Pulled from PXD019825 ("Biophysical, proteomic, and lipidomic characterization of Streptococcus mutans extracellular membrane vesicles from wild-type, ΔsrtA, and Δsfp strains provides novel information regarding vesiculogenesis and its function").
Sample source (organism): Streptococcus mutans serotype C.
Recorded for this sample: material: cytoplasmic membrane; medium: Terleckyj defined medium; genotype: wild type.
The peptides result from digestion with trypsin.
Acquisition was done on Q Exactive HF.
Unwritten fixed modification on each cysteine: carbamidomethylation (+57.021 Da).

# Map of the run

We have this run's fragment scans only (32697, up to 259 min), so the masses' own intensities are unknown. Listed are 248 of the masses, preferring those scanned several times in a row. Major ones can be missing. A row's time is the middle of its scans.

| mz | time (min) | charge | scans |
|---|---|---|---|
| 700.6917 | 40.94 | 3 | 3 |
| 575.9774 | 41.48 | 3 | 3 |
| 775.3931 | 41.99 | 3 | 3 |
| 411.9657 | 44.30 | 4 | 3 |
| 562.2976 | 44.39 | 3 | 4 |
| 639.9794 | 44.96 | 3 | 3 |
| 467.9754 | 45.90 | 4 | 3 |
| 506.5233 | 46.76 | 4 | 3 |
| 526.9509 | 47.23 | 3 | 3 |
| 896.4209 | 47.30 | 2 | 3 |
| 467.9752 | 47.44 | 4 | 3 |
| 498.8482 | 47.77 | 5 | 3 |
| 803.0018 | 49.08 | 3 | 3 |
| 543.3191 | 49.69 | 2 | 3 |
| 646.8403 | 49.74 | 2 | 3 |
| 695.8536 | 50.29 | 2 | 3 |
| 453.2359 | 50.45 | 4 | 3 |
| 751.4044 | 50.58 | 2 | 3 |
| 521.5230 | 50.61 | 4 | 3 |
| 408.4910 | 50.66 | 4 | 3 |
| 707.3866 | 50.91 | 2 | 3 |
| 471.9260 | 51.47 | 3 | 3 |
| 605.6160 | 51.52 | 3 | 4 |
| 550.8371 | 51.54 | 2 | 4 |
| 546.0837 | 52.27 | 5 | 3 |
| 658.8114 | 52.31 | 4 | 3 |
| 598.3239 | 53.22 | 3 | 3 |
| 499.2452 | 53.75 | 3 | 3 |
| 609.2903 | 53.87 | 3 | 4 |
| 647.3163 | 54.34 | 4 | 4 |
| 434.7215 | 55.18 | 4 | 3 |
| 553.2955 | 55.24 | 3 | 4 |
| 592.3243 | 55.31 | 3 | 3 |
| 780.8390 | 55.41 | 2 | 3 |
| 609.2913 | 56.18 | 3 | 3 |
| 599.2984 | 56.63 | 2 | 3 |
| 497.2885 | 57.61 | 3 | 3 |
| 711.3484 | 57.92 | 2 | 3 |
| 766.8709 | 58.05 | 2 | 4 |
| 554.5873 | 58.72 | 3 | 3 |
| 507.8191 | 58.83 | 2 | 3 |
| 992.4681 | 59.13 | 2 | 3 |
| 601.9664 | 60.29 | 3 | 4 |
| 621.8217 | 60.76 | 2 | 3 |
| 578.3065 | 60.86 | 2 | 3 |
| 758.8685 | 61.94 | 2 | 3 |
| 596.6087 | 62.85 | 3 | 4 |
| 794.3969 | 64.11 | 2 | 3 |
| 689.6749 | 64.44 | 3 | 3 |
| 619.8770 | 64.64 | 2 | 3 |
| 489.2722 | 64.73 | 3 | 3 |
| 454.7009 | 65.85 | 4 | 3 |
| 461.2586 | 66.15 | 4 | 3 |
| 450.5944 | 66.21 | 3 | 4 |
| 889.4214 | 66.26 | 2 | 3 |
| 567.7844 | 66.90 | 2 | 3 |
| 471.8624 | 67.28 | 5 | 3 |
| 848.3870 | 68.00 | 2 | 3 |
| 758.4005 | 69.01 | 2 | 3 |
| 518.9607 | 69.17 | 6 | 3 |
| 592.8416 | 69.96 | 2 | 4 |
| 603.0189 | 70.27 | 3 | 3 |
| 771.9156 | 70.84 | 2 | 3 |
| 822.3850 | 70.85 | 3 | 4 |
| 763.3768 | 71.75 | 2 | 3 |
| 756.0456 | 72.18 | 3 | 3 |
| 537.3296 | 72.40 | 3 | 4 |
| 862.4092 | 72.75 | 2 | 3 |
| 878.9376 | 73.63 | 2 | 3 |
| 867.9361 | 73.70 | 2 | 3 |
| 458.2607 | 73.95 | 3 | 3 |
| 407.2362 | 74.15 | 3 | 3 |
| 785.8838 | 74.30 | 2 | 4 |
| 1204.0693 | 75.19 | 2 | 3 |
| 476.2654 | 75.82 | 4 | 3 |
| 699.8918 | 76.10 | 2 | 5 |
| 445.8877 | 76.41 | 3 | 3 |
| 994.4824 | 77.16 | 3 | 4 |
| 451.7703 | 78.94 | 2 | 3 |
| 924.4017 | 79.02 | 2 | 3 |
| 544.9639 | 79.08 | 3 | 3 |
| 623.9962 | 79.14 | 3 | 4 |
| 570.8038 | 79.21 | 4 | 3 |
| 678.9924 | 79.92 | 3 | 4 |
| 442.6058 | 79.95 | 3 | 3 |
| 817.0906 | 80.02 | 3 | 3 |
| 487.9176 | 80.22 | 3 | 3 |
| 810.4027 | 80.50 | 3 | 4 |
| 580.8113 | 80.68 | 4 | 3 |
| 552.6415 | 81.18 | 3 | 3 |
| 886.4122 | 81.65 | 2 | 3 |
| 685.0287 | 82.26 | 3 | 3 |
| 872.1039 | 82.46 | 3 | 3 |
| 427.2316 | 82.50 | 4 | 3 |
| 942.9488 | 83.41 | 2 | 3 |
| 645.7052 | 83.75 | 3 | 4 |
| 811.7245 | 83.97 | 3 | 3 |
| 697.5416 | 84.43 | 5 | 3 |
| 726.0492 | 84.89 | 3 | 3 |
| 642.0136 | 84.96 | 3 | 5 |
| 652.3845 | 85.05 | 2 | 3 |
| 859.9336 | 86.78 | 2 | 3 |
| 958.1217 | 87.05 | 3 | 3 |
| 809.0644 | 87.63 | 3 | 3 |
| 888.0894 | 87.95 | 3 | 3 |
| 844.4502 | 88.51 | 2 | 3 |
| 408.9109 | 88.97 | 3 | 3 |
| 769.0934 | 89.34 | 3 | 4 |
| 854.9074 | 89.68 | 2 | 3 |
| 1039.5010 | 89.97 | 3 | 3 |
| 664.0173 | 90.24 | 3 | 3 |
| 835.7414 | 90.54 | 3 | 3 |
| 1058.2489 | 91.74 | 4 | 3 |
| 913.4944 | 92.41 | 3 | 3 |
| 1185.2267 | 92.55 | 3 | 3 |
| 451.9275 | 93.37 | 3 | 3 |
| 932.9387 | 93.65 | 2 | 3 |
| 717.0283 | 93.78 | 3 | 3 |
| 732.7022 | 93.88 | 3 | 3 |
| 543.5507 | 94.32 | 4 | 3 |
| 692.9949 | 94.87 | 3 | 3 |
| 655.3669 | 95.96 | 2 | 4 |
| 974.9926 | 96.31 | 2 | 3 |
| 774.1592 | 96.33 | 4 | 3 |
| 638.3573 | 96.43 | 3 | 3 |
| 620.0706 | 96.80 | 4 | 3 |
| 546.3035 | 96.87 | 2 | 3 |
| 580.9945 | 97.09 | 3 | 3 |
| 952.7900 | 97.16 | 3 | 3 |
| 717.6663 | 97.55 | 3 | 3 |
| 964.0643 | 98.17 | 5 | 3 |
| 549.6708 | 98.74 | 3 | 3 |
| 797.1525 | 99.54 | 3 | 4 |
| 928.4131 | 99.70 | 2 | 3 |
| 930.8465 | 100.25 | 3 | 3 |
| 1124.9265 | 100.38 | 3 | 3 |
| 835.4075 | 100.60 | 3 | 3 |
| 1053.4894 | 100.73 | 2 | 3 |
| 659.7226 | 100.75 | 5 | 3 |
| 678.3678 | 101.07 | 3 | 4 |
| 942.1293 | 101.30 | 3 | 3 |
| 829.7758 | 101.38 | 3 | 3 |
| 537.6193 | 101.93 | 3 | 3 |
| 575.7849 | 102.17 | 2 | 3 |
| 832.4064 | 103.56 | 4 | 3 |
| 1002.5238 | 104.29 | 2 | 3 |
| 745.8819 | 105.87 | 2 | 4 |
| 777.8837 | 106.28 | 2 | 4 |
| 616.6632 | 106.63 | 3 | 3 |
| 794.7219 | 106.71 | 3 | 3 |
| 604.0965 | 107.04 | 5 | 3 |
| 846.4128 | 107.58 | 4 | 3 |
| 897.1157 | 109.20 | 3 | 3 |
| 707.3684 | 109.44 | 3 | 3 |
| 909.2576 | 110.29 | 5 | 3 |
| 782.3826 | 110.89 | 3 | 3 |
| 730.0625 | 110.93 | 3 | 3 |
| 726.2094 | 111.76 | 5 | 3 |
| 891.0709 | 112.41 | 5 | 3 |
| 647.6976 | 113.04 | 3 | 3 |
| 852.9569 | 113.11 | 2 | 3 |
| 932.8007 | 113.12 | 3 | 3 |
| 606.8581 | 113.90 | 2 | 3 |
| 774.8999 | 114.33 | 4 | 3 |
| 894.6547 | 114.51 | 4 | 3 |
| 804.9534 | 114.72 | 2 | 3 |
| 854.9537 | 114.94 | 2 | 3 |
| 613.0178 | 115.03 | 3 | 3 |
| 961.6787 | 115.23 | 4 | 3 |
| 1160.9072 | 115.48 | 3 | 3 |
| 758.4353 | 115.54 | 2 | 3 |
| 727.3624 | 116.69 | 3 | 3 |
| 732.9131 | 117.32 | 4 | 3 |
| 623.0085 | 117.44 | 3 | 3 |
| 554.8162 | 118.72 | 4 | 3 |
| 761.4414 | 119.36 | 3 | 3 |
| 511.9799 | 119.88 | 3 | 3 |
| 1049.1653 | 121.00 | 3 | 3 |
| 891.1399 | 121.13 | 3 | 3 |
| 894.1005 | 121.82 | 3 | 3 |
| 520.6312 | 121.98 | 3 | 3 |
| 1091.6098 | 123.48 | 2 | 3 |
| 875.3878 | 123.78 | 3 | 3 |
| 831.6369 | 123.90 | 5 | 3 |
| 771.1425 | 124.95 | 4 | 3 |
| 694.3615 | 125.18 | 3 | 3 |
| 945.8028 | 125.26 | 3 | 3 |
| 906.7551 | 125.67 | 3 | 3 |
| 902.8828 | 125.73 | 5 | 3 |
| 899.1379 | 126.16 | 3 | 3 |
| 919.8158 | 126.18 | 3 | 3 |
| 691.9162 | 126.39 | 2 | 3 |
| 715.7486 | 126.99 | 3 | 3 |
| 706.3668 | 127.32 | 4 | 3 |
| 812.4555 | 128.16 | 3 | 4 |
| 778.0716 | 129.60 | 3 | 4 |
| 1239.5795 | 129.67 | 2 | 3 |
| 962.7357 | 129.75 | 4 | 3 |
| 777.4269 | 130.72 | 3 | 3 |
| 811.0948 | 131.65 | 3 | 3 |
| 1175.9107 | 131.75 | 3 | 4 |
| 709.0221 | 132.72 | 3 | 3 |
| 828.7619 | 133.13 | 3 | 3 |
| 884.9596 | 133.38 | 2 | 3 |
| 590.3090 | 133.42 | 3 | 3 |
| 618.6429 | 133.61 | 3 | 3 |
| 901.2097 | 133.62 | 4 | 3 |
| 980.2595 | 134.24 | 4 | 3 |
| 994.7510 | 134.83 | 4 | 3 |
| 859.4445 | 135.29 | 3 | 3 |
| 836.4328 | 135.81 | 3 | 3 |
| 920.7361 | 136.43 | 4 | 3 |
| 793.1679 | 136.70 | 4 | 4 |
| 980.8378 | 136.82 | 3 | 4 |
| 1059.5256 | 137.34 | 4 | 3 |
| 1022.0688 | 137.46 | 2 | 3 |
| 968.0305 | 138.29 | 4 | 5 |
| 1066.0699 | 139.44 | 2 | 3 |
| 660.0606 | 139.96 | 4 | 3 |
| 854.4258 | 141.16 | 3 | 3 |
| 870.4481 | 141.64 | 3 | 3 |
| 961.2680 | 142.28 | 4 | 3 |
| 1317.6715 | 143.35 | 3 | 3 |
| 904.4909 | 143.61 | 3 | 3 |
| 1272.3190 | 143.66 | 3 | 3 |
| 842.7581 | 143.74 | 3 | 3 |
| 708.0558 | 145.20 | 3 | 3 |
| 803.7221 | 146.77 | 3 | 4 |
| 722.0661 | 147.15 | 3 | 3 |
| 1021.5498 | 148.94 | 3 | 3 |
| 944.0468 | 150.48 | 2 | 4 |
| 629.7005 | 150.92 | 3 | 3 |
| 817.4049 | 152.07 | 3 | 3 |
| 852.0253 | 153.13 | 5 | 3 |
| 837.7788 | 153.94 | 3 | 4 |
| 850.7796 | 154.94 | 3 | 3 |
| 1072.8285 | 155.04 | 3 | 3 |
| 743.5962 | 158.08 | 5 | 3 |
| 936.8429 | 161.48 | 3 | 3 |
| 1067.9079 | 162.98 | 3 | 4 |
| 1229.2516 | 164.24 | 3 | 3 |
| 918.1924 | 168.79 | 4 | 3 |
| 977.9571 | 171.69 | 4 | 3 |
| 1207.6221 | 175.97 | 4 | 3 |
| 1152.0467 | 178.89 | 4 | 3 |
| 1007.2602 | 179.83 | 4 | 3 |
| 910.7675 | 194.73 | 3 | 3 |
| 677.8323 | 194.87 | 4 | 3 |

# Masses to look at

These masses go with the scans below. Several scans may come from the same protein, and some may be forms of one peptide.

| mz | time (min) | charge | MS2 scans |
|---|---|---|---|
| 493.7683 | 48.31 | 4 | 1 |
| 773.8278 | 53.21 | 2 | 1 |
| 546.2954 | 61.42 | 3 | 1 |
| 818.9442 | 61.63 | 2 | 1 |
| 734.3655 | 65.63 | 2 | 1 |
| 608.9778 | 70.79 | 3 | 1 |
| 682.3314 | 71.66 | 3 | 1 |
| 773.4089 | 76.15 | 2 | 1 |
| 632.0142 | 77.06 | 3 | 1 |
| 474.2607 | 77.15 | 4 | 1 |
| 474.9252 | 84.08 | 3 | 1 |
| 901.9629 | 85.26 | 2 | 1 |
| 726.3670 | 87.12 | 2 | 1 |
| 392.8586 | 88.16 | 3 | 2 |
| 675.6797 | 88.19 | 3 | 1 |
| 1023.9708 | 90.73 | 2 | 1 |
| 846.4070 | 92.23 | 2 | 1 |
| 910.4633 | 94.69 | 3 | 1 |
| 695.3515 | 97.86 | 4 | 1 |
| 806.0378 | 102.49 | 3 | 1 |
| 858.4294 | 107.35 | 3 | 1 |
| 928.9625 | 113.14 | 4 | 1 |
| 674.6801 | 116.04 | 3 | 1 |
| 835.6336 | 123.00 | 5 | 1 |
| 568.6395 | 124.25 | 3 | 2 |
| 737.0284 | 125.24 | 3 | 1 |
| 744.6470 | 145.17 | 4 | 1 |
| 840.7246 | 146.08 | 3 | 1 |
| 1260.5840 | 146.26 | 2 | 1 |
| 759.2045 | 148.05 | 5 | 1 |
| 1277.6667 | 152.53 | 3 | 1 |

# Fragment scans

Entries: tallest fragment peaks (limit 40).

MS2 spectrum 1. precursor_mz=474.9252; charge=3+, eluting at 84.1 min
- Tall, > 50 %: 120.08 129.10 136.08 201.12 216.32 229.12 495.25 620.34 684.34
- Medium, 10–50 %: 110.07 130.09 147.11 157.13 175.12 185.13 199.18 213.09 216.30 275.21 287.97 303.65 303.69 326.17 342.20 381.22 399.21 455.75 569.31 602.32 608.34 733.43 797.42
Labelled peaks:
- Imm-F, 120.08
- y1-H2O, 129.10
- y1-NH3, 130.09
- y1, 147.11
- y2, 275.21
- b4-NH3, 381.22
- y6^2, 399.21
- y7^2, 455.75
- b5-H2O, 495.25
- y4, 569.31
- b6-H2O, 608.34
- y5-CH4SO, 620.34
- y5, 684.34
- y6, 797.42
Proposed sequence: QGVLDLIDFM(ox)KK
Match confidence: confident, 99%

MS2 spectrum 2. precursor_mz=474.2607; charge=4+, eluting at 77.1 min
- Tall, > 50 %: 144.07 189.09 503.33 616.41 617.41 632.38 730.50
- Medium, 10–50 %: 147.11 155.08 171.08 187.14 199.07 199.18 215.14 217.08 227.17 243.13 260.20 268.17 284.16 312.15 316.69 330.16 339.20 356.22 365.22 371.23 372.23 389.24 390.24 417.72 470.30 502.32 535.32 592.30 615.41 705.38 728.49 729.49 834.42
Labelled peaks:
- y1, 147.11
- y5^2, 268.17
- int. SVP, 284.16
- int. IES-H2O, 312.15
- y6^2, 316.69
- int. IES, 330.16
- int. IIE, 356.22
- y3, 365.22
- b7^2, 417.72
- y5, 535.32
- b5, 592.30
- y6, 632.38
- b6, 705.38
- b7, 834.42
Proposed sequence: FGHHIIEIESVPGIFAK
Match confidence: probable, 90%

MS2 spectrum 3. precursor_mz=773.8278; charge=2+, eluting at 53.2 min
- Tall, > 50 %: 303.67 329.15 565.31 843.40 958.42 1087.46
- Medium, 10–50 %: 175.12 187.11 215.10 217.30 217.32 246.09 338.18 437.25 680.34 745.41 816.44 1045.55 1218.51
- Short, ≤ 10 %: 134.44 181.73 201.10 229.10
Labelled peaks:
- y1, 175.12
- a2, 187.11
- b2, 215.10
- int. NM, 246.09
- b3, 329.15
- y2, 338.18
- y3, 437.25
- y4, 565.31
- y5, 680.34
- y6, 843.40
- y7, 958.42
- y8, 1087.46
- y9, 1218.51
Proposed sequence: VDNMEDYDQVYR
Match confidence: confident, 99%

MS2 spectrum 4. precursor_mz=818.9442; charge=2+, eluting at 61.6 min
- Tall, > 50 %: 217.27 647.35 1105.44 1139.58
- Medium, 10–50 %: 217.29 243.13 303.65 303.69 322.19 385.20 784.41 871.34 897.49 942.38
Labelled peaks:
- b2, 243.13
- y2, 322.19
- b4, 385.20
- y5, 647.35
- y6, 784.41
- y7, 897.49
- y9, 1139.58
Proposed sequence: LEAAINQIHPVEFR
Match confidence: confident, 99%

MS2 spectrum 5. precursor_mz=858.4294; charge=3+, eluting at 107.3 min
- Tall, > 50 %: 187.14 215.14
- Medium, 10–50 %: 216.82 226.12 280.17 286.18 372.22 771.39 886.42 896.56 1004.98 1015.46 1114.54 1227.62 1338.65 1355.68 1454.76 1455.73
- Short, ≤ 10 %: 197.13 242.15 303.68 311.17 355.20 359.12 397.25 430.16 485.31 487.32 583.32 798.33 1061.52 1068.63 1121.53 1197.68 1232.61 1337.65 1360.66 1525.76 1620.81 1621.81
Labelled peaks:
- a2, 187.14
- b2-H2O, 197.13
- b2, 215.14
- int. QL, 242.15
- b3, 286.18
- b4-H2O, 355.20
- int. DEN, 359.12
- int. DENA, 430.16
- y5, 583.32
- y7, 771.39
- y8, 886.42
- y9, 1015.46
- y10, 1114.54
- y11, 1227.62
- y12-NH3, 1338.65
- y12, 1355.68
- y13, 1454.76
- y15-H2O, 1621.81
Proposed sequence: TLASFGLDENAVQLVEDTSHEVAK
Match confidence: probable, 90%

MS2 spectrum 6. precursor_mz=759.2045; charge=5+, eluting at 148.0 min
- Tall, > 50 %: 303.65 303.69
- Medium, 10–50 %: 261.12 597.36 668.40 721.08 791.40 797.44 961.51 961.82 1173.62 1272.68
Labelled peaks:
- b6, 597.36
- b7, 668.40
- y7, 791.40
- b8, 797.44
- y9, 961.51
Proposed sequence: VAEALLAELPYILEENAKDVALAQEHGISAIMVDR
Match confidence: possible, 60%

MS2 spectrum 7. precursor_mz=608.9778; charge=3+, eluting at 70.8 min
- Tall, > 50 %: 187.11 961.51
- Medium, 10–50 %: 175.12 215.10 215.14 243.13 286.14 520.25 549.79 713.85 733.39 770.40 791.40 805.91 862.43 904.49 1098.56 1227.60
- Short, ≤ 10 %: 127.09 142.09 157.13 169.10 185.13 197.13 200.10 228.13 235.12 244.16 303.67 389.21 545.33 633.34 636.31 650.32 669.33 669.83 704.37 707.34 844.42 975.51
Labelled peaks:
- int. AL-CO, 157.13
- y1, 175.12
- int. AL, 185.13
- a2, 187.11
- int. AQ, 200.10
- b2, 215.10
- b3, 286.14
- y3, 389.21
- y4, 520.25
- y10^2, 549.79
- y5, 633.34
- y12-H2O^2, 669.33
- y12-NH3^2, 669.83
- y6, 704.37
- y13^2, 713.85
- y14^2, 770.40
- y7, 791.40
- y15^2, 805.91
- y8, 904.49
- y9, 961.51
- y10, 1098.56
- y11, 1227.60
Proposed sequence: DVALAQEHGISAIMVDR
Match confidence: confident, 99%

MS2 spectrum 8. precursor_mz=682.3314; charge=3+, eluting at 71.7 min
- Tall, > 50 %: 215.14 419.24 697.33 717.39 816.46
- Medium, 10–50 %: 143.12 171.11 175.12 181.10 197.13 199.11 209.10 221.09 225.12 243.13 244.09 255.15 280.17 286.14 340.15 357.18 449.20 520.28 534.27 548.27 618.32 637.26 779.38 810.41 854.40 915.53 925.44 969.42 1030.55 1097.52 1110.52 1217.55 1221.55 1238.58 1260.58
Labelled peaks:
- y1, 175.12
- a2, 215.14
- b2-H2O, 225.12
- b2, 243.13
- y2-NH3, 255.15
- b3-H2O, 340.15
- int. IDQ, 357.18
- y3, 419.24
- y4, 534.27
- y5, 697.33
- y6, 810.41
- y7, 925.44
- y9, 1110.52
- b11-H2O, 1217.55
- y10-NH3, 1221.55
- y10, 1238.58
Proposed sequence: EIDQLAHQGQDIYDFPR
Match confidence: confident, 99%

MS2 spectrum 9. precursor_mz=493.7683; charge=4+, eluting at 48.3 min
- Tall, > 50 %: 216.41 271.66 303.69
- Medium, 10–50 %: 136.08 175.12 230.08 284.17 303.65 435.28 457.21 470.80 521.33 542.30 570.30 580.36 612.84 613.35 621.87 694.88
Labelled peaks:
- y1, 175.12
- y7^2, 435.28
- b5, 457.21
- y8^2, 470.80
- y9^2, 521.33
- a6, 542.30
- b6, 570.30
- y11-NH3^2, 613.35
- y11^2, 621.87
Proposed sequence: GGRDAICSNTALVNVIRR
Match confidence: probable, 90%

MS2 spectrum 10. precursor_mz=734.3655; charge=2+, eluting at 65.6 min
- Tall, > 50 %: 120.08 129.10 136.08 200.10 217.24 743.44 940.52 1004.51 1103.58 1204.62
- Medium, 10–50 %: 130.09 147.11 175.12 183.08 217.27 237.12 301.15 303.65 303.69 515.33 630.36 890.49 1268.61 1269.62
Labelled peaks:
- Imm-Y, 136.08
- y1, 175.12
- b2-NH3, 183.08
- b2, 200.10
- b3, 301.15
- y4, 515.33
- y5, 630.36
- y6, 743.44
- y7, 890.49
- y8-CH4SO, 940.52
- y8, 1004.51
- y9-CH4SO, 1103.58
- y10-CH4SO, 1204.62
- y10, 1268.61
- y10 13C, 1269.62
Proposed sequence: AQTYNM(ox)LDNILR
Match confidence: confident, 99%

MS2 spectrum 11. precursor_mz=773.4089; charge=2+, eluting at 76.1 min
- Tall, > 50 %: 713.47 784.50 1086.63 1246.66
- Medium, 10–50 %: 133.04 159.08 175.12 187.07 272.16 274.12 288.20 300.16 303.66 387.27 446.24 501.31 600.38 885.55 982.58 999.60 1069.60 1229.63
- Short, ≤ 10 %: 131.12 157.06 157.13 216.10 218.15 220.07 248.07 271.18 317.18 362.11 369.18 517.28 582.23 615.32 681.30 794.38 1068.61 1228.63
Labelled peaks:
- Imm-C(cam), 133.04
- a2, 159.08
- y1, 175.12
- b2, 187.07
- int. NT, 216.10
- int. CS-CO, 220.07
- int. CS, 248.07
- y2-NH3, 271.18
- a3, 272.16
- int. IC, 274.12
- y2, 288.20
- b3, 300.16
- int. CSN, 362.11
- y3, 387.27
- y4, 501.31
- y5, 600.38
- y11-NH3^2, 615.32
- y6, 713.47
- y7, 784.50
- y8, 885.55
- y9-NH3, 982.58
- y9, 999.60
- y10-H2O, 1068.61
- y10-NH3, 1069.60
- y10, 1086.63
- y11-NH3, 1229.63
- y11, 1246.66
Proposed sequence: DAICSNTALVNVIR
Match confidence: confident, 99%

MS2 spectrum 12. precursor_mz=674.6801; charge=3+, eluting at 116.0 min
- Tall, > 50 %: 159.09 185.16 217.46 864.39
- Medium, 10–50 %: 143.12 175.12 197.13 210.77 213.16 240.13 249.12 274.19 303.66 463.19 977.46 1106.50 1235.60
Labelled peaks:
- Imm-W, 159.09
- a2, 185.16
- b2, 213.16
- int. FEW, 463.19
- y8, 864.39
- y9, 977.46
- y10, 1106.50
Proposed sequence: LVFEWLKELGGVDEMEK
Match confidence: probable, 90%

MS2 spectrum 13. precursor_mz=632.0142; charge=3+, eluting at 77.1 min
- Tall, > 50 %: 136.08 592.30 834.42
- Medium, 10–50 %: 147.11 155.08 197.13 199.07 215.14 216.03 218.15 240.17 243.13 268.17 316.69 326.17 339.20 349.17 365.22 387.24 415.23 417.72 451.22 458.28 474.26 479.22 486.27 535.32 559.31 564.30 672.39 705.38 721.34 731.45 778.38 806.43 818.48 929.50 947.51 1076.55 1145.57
The same neutral mass as scan 2, in a different charge state and at about the same time. Recurring here: scan 2's b6, b7, b7^2, y1, y3, y5, y5^2 and y6^2.
Labelled peaks:
- y1, 147.11
- int. PG, 155.08
- int. VP, 197.13
- int. IE-CO, 215.14
- y2, 218.15
- int. IE, 243.13
- y5^2, 268.17
- y6^2, 316.69
- y3, 365.22
- int. PGIF, 415.23
- b7^2, 417.72
- b8^2, 474.26
- b4, 479.22
- int. PGIFA, 486.27
- y5, 535.32
- a5, 564.30
- b5, 592.30
- b6, 705.38
- y7, 731.45
- a7, 806.43
- y8, 818.48
- b7, 834.42
- b8-H2O, 929.50
- b8, 947.51
- b9, 1076.55
- b10-H2O, 1145.57
Proposed sequence: FGHHIIEIESVPGIFAK
Match confidence: confident, 99%

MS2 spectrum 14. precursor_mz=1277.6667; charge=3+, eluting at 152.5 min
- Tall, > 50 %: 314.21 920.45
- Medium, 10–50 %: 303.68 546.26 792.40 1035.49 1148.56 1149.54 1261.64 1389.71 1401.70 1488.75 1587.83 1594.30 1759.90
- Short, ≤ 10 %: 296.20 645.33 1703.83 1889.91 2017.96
Labelled peaks:
- b3-H2O, 296.20
- b3, 314.21
- y5, 546.26
- y6, 645.33
- y7, 792.40
- y9, 920.45
- y10, 1035.49
- y11, 1148.56
- y12, 1261.64
- y13, 1389.71
- b15, 1587.83
- y17, 1759.90
Proposed sequence: SILLSMGQTVDIIDTNIKEGDVVQIIDGAFVGQEGR
Match confidence: probable, 90%

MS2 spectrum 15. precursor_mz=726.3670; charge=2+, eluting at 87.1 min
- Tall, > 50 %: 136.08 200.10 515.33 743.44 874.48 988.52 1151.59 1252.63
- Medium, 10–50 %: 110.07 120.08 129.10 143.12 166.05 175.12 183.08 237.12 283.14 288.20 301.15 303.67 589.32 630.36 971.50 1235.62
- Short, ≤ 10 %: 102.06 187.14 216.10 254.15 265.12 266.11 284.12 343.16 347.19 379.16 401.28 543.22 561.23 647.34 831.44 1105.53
Compared with scan 10, the neutral mass is about 16.00 Da lighter. Shared peaks include scan 10's b2, b3, y1, y4, y5 and y6. Moved by the same mass: that scan's y7 to 874.48, y8 to 988.52, y10 to 1252.63.
Labelled peaks:
- Imm-Y, 136.08
- y1, 175.12
- b2-NH3, 183.08
- b2, 200.10
- int. TY-CO, 237.12
- int. TY, 265.12
- b3-H2O, 283.14
- b3-NH3, 284.12
- y2, 288.20
- b3, 301.15
- int. LDN, 343.16
- int. TYN, 379.16
- y3, 401.28
- y4, 515.33
- b5-NH3, 561.23
- y5, 630.36
- y6, 743.44
- y7, 874.48
- y8-NH3, 971.50
- y8, 988.52
- y9, 1151.59
- y10-NH3, 1235.62
- y10, 1252.63
Proposed sequence: AQTYNMLDNILR
Match confidence: confident, 99%

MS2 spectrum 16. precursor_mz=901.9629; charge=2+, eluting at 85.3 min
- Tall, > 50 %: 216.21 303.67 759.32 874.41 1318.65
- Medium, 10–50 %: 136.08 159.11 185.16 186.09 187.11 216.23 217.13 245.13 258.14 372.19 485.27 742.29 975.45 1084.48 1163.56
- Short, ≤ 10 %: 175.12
Labelled peaks:
- a2, 159.11
- int. AN, 186.09
- b2, 187.11
- int. PF-CO, 217.13
- int. PF, 245.13
- b3, 258.14
- b4, 372.19
- b5, 485.27
- y8, 874.41
- y9, 975.45
- y12, 1318.65
Proposed sequence: SVANIPFVTPSQ(deam)DLDAK
Match confidence: likely, 80%

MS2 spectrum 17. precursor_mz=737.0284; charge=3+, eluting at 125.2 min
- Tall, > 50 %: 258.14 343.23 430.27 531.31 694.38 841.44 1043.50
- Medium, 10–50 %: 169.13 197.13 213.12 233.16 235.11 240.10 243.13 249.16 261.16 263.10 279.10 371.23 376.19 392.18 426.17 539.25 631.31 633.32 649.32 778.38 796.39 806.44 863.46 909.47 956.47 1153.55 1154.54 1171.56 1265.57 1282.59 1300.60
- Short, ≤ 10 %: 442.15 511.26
Labelled peaks:
- int. PV-CO, 169.13
- int. PV, 197.13
- int. FI-CO, 233.16
- int. DF-CO, 235.11
- int. IE, 243.13
- b3, 258.14
- int. FI, 261.16
- int. DF, 263.10
- int. YD, 279.10
- y3, 343.23
- b4, 371.23
- int. DFI, 376.19
- int. LYD, 392.18
- int. YDF, 426.17
- y4, 430.27
- y5, 531.31
- int. LYDF, 539.25
- b6-H2O, 631.31
- b6, 649.32
- y6, 694.38
- b7-H2O, 778.38
- b7, 796.39
- y7, 841.44
- b8, 909.47
- y8, 956.47
- y9, 1043.50
- y10-H2O, 1153.55
- y10-NH3, 1154.54
- y10, 1171.56
- y11-H2O, 1282.59
- y11, 1300.60
Proposed sequence: SGLLYDFIEQSDFYTSPVK
Match confidence: confident, 99%

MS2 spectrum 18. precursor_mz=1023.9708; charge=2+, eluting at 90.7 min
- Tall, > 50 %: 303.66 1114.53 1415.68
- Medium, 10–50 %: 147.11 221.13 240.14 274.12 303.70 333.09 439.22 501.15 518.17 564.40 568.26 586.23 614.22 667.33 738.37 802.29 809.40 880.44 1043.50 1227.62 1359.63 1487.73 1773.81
Labelled peaks:
- y1, 147.11
- b2, 274.12
- int. CGD, 333.09
- y3, 439.22
- y4, 568.26
- b6-NH3, 614.22
- y5, 667.33
- y6, 738.37
- b8-NH3, 802.29
- y7, 809.40
- y8, 880.44
- y9, 1043.50
- y10, 1114.53
- y11, 1227.62
- y13, 1415.68
Proposed sequence: LCGDNAGMIAYAAAVEYEK isolated at M+1
Match confidence: confident, 98%

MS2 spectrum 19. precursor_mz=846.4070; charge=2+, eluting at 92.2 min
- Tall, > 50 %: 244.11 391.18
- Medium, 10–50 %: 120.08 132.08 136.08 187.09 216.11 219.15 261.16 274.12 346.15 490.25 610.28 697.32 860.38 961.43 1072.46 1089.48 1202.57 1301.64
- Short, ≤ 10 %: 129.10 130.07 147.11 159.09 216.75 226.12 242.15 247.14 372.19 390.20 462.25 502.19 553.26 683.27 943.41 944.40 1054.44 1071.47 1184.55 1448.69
Labelled peaks:
- Imm-F, 120.08
- y1-H2O, 129.10
- Imm-Y, 136.08
- y1, 147.11
- Imm-W, 159.09
- a2, 216.11
- int. FV-CO, 219.15
- int. LQ, 242.15
- b2, 244.11
- int. FV, 247.14
- y2, 261.16
- y3-H2O, 372.19
- y3, 390.20
- b3, 391.18
- a4, 462.25
- b4, 490.25
- y4, 553.26
- y5, 610.28
- y6, 697.32
- y7, 860.38
- y8-NH3, 944.40
- y8, 961.43
- y9-H2O, 1071.47
- y9-NH3, 1072.46
- y9, 1089.48
- y10-H2O, 1184.55
- y10, 1202.57
- y11, 1301.64
- y12, 1448.69
Proposed sequence: GWFVLQTYSGYENK
Match confidence: confident, 99%

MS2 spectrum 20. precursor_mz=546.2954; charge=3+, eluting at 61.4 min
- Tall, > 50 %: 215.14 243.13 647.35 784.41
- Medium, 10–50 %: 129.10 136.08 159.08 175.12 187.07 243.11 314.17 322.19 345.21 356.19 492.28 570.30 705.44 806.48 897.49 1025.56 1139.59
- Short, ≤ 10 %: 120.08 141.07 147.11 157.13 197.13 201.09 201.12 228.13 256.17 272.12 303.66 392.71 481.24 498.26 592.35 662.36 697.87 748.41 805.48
The same neutral mass as scan 4, at another charge and at about the same time. The peaks in common include that scan's b2, y2, y5, y6, y7 and y9.
Labelled peaks:
- Imm-F, 120.08
- y1, 175.12
- int. PV, 197.13
- int. EA, 201.09
- a2, 215.14
- int. IN, 228.13
- int. NQ, 243.11
- b2, 243.13
- int. AAI, 256.17
- int. EAA, 272.12
- b3, 314.17
- y2, 322.19
- int. INQ, 356.19
- y6^2, 392.71
- y9^2, 570.30
- y5, 647.35
- y11^2, 662.36
- y12^2, 697.87
- y6, 784.41
- y7, 897.49
- y8, 1025.56
- y9, 1139.59
Proposed sequence: LEAAINQIHPVEFR
Match confidence: probable, 90%

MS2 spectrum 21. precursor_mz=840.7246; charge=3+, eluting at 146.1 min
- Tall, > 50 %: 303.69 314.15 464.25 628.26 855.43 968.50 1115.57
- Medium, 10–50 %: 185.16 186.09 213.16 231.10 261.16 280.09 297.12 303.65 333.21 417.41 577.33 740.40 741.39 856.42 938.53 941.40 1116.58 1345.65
Labelled peaks:
- b2, 186.09
- int. TE, 231.10
- int. FL, 261.16
- b3-NH3, 297.12
- b3, 314.15
- y3, 333.21
- y4, 464.25
- y5, 577.33
- int. PASQED, 628.26
- y6, 740.40
- y7, 855.43
- b9, 941.40
- y8, 968.50
- y9, 1115.57
- y11, 1345.65
Proposed sequence: NAQPASQEDYATEFLDYIMSVK
Match confidence: confident, 99%

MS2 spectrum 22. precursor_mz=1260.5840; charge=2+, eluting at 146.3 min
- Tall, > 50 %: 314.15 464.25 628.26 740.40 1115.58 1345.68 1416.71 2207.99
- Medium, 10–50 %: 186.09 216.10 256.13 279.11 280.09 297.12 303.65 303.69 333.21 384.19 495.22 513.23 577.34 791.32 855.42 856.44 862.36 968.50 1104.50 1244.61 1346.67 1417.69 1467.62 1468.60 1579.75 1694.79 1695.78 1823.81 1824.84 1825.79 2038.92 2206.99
Same neutral mass as scan 21, at another charge and at about the same time. The peaks in common include that scan's y3, y4, y5, y6, y7, y8, y9 and y11.
Labelled peaks:
- b2, 186.09
- int. SQ, 216.10
- int. PAS, 256.13
- b3-NH3, 297.12
- b3, 314.15
- y3, 333.21
- int. QPAS, 384.19
- y4, 464.25
- int. PASQE, 513.23
- y5, 577.34
- int. PASQED, 628.26
- y6, 740.40
- y7, 855.42
- y8, 968.50
- y9, 1115.58
- y10, 1244.61
- y11, 1345.68
- y12, 1416.71
- y13, 1579.75
- y14, 1694.79
- y14 13C, 1695.78
- y15, 1823.81
- y17, 2038.92
- y19, 2206.99
- y19 13C, 2207.99
Proposed sequence: NAQPASQEDYATEFLDYIMSVK
Match confidence: confident, 99%

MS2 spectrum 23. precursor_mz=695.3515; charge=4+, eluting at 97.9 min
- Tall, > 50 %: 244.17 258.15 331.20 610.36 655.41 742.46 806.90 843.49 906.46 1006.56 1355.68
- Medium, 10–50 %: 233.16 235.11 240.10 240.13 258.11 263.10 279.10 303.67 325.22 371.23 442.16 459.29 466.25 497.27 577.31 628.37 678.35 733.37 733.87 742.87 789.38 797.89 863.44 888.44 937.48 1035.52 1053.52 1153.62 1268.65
Labelled peaks:
- int. DF-CO, 235.11
- int. EQ-H2O, 240.10
- b2-H2O, 240.13
- y2, 244.17
- int. EQ, 258.11
- b2, 258.15
- int. DF, 263.10
- int. YD, 279.10
- int. PVK, 325.22
- y3, 331.20
- y4, 459.29
- b5-H2O, 497.27
- y10^2, 577.31
- b6-H2O, 610.36
- b6, 628.37
- y6, 655.41
- y12^2, 678.35
- y13-H2O^2, 733.37
- y13-NH3^2, 733.87
- y14-H2O^2, 797.89
- y14^2, 806.90
- y8, 843.49
- y15^2, 863.44
- b8-H2O, 888.44
- b8, 906.46
- y9, 1006.56
- b9-H2O, 1035.52
- b9, 1053.52
- y10, 1153.62
- y11, 1268.65
- y12, 1355.68
Proposed sequence: EKSGLLYDFIEQSDFYTSPVKSPK
Match confidence: confident, 99%

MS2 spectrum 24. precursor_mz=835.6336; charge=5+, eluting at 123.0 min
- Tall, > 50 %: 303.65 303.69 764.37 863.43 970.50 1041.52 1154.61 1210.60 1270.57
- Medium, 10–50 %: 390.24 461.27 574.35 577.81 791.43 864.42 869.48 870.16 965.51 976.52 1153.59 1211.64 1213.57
Labelled peaks:
- b3, 390.24
- b4, 461.27
- b5, 574.35
- y10^2, 577.81
- y14^2, 791.43
- y23^3, 869.48
- y8, 970.50
- y9, 1041.52
- y10, 1154.61
- y21^2, 1211.64
Proposed sequence: YILAIESSCDETSVAILKNEDQLLSNIIASQVESHKR
Match confidence: probable, 90%

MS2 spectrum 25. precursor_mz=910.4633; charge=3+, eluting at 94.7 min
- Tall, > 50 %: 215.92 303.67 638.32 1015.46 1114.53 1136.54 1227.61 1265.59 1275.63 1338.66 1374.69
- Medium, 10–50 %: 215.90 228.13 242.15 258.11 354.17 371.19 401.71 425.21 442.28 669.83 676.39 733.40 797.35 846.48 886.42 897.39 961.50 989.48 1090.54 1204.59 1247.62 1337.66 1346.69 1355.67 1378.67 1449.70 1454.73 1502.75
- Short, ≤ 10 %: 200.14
Relative to scan 5, the neutral mass is about 156.10 Da heavier. Shared peaks include scan 5's y8, y9, y10, y11 and y12. Moved by the same mass: that scan's b3 to 442.28 (b4 here).
Labelled peaks:
- int. VQ, 228.13
- int. QL, 242.15
- b4, 442.28
- b12^2, 638.32
- y12-NH3^2, 669.83
- b7, 733.40
- b8, 846.48
- y8, 886.42
- b9, 961.50
- y9, 1015.46
- b10, 1090.54
- y10, 1114.53
- b11, 1204.59
- y11, 1227.61
- b23-H2O^2, 1247.62
- b12, 1275.63
- y12-H2O, 1337.66
- y12-NH3, 1338.66
- a13, 1346.69
- y12, 1355.67
- b13, 1374.69
- y13, 1454.73
- b14, 1502.75
Proposed sequence: RTLASFGLDENAVQLVEDTSHEVAK
Match confidence: confident, 99%

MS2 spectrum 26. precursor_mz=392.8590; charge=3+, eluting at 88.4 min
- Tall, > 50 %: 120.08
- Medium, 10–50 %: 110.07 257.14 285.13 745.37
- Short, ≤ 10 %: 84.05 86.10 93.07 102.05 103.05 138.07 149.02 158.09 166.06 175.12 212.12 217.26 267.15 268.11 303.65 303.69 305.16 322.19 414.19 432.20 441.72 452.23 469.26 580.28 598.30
Labelled peaks:
- Imm-E-H2O, 84.05
- Imm-E, 102.05
- Imm-H, 110.07
- Imm-F, 120.08
- y1-NH3, 158.09
- y1, 175.12
- int. FH-CO, 257.14
- a2, 267.15
- int. FH, 285.13
- y2-NH3, 305.16
- y2, 322.19
- b3-H2O, 414.19
- b3, 432.20
- y6^2, 441.72
- y3-NH3, 452.23
- y3, 469.26
- y4-H2O, 580.28
- y4, 598.30
- y5, 745.37
Proposed sequence: FFHFEFFR
Match confidence: confident, 99%

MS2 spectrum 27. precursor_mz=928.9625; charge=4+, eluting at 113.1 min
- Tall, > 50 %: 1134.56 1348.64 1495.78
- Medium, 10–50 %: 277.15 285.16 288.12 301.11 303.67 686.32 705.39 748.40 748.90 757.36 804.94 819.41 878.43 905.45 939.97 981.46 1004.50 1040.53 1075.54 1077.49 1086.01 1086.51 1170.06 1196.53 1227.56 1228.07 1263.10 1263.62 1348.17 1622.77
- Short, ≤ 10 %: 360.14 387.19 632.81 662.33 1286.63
Labelled peaks:
- b2, 277.15
- int. NGI, 285.16
- int. ENG, 301.11
- y13^2, 819.41
- b8, 905.45
- y15^2, 939.97
- y16^2, 1004.50
- b10, 1075.54
- y18^2, 1134.56
- y19^2, 1170.06
- y20^2, 1227.56
- y21^2, 1263.10
- y23^2, 1348.17
- y10-NH3, 1348.64
Proposed sequence: LYENGINTLGIADAPYEQLSQGLRDHLTEYYR
Match confidence: probable, 90%

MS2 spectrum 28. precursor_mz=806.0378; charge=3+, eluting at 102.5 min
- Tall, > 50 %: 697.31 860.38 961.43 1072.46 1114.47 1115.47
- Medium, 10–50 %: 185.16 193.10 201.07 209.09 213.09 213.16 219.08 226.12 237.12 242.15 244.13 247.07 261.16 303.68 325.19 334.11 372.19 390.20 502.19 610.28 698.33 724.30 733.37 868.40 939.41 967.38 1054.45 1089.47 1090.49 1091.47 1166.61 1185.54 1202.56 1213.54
Labelled peaks:
- int. VL-CO, 185.16
- int. VL, 213.16
- a2, 219.08
- int. LQ, 242.15
- y2-NH3, 244.13
- b2, 247.07
- y2, 261.16
- b3, 334.11
- y3-H2O, 372.19
- y3, 390.20
- y5, 610.28
- y6, 697.31
- b6, 724.30
- y7, 860.38
- y8, 961.43
- b8, 967.38
- y9-NH3, 1072.46
- y9, 1089.47
- b9, 1114.47
- b9 13C, 1115.47
- y10-NH3, 1185.54
- y10, 1202.56
- b10, 1213.54
Proposed sequence: MDSFDKGWFVLQTYSGYENK isolated at M+1
Match confidence: confident, 99%

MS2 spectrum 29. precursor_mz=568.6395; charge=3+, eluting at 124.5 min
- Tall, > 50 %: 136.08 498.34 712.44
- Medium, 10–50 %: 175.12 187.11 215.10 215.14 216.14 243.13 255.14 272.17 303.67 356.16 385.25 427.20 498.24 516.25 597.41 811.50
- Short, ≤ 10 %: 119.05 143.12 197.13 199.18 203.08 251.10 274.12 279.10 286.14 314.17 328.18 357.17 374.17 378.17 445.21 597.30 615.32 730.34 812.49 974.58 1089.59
Labelled peaks:
- Imm-Y, 136.08
- y1, 175.12
- int. VD-CO, 187.11
- int. MA, 203.08
- int. VD, 215.10
- a2, 215.14
- b2, 243.13
- int. DY-CO, 251.10
- y2-NH3, 255.14
- y2, 272.17
- int. MAA, 274.12
- int. DY, 279.10
- int. AVD, 286.14
- int. VDV, 314.17
- int. DVL, 328.18
- b3-H2O, 356.16
- int. AAVD, 357.17
- b3, 374.17
- int. VDY, 378.17
- y3, 385.25
- b4-H2O, 427.20
- b4, 445.21
- b5-H2O, 498.24
- y4, 498.34
- b5, 516.25
- b6-H2O, 597.30
- y5, 597.41
- b6, 615.32
- y6, 712.44
- b7, 730.34
- y7, 811.50
- y9, 1089.59
Proposed sequence: ELMAAVDYVDVLIPR
Match confidence: confident, 99%

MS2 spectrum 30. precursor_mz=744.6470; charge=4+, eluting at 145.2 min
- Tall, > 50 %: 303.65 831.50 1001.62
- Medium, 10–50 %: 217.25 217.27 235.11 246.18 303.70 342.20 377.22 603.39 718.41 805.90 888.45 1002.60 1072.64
Labelled peaks:
- int. SF, 235.11
- y2, 246.18
- int. LDI, 342.20
- y3, 377.22
- y5, 603.39
- y6, 718.41
- b14-H2O^2, 805.90
- y7, 831.50
- b15^2, 888.45
- y9, 1001.62
- y10, 1072.64
Proposed sequence: QKGEQLRLEDLCASFQAAVLDILMVK
Match confidence: probable, 90%

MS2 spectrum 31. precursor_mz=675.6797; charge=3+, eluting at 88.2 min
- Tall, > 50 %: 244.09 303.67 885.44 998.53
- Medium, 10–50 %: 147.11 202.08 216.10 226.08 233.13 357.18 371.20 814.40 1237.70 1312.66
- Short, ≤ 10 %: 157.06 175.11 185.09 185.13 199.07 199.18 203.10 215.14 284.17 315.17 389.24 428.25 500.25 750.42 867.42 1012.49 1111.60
Labelled peaks:
- y1, 147.11
- int. IA, 185.13
- int. SN, 202.08
- a2, 216.10
- b2-H2O, 226.08
- b2, 244.09
- y2, 284.17
- int. LSN, 315.17
- int. DQL, 357.18
- y3, 371.20
- int. LLSN, 428.25
- y4, 500.25
- y7, 814.40
- y8, 885.44
- y9, 998.53
- y10, 1111.60
Proposed sequence: NEDQLLSNIIASQVESHK
Match confidence: confident, 99%

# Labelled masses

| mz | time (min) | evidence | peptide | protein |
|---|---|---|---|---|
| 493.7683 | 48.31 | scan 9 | GGRDAICSNTALVNVIRR | proA |
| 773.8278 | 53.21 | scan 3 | VDNMEDYDQVYR | ATP-grasp domain-containing protein (Q8DTL4) |
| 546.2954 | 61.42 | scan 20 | LEAAINQIHPVEFR | proA |
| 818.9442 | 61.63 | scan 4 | LEAAINQIHPVEFR | proA |
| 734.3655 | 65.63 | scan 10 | AQTYNM(ox)LDNILR | nusG |
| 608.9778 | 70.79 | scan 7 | DVALAQEHGISAIMVDR | proA |
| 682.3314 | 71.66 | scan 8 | EIDQLAHQGQDIYDFPR | tsaD |
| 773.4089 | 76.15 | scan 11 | DAICSNTALVNVIR | proA |
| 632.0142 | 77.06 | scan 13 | FGHHIIEIESVPGIFAK | ATP-grasp domain-containing protein (Q8DTL4) |
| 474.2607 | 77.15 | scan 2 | FGHHIIEIESVPGIFAK | ATP-grasp domain-containing protein (Q8DTL4) |
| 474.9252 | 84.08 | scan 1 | QGVLDLIDFM(ox)KK | serC |
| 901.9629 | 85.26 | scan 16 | SVANIPFVTPSQ(deam)DLDAK (uncertain) | serC, if the peptide is right |
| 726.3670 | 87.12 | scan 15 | AQTYNMLDNILR | nusG |
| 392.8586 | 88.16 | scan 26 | FFHFEFFR | ATP-grasp domain-containing protein (Q8DTL4) |
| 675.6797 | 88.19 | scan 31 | NEDQLLSNIIASQVESHK | tsaD |
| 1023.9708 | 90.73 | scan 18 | LCGDNAGMIAYAAAVEYEK isolated at M+1 | tsaD |
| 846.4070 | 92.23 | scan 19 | GWFVLQTYSGYENK | nusG |
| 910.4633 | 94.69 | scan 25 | RTLASFGLDENAVQLVEDTSHEVAK | proA |
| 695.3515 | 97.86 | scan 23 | EKSGLLYDFIEQSDFYTSPVKSPK | serC |
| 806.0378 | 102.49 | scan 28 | MDSFDKGWFVLQTYSGYENK isolated at M+1 | nusG |
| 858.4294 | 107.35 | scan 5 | TLASFGLDENAVQLVEDTSHEVAK | proA |
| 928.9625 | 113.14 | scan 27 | LYENGINTLGIADAPYEQLSQGLRDHLTEYYR | a variant or close relative of ATP-grasp domain-containing protein (Q8DTL4) |
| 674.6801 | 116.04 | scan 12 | LVFEWLKELGGVDEMEK | serC |
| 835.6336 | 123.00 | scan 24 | YILAIESSCDETSVAILKNEDQLLSNIIASQVESHKR | tsaD |
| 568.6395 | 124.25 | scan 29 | ELMAAVDYVDVLIPR | proA |
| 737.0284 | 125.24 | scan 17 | SGLLYDFIEQSDFYTSPVK | serC |
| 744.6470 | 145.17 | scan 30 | QKGEQLRLEDLCASFQAAVLDILMVK | tsaD |
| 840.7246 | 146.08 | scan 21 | NAQPASQEDYATEFLDYIMSVK | a variant or close relative of proA |
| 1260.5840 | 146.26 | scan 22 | NAQPASQEDYATEFLDYIMSVK | a variant or close relative of proA |
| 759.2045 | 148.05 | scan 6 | VAEALLAELPYILEENAKDVALAQEHGISAIMVDR (uncertain) | proA, if the peptide is right |
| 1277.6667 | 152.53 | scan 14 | SILLSMGQTVDIIDTNIKEGDVVQIIDGAFVGQEGR | nusG |

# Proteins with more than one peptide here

- Scans 1, 12, 17 and 23: 4 peptides of Phosphoserine aminotransferase (serC, Q8DSV3). These scans cover residues 251-267, 271-294 and 346-357 of its 363 residues. Scan 16 may belong here too.
- Scans 2, 3, 13, 26 and 27: 4 peptides of ATP-grasp domain-containing protein (SMU_1321c, Q8DTL4) or of its close relatives.
- Scans 4, 5, 7, 9, 11, 20, 21, 22, 25 and 29: 8 peptides of Gamma-glutamyl phosphate reductase (proA, Q8DVM9) or of its close relatives. Scan 6 may belong here too.
- Scans 8, 18, 24, 30 and 31: 5 peptides of tRNA N6-adenosine threonylcarbamoyltransferase (tsaD, Q8DVT0). These scans cover residues 5-41, 184-200, 228-253 and 298-316 of its 336 residues.
- Scans 10, 14, 15, 19 and 28: 4 peptides of Transcription termination/antitermination protein NusG (nusG, A0AAX1K2L3). These scans cover residues 1-20, 29-40 and 111-146 of its 178 residues.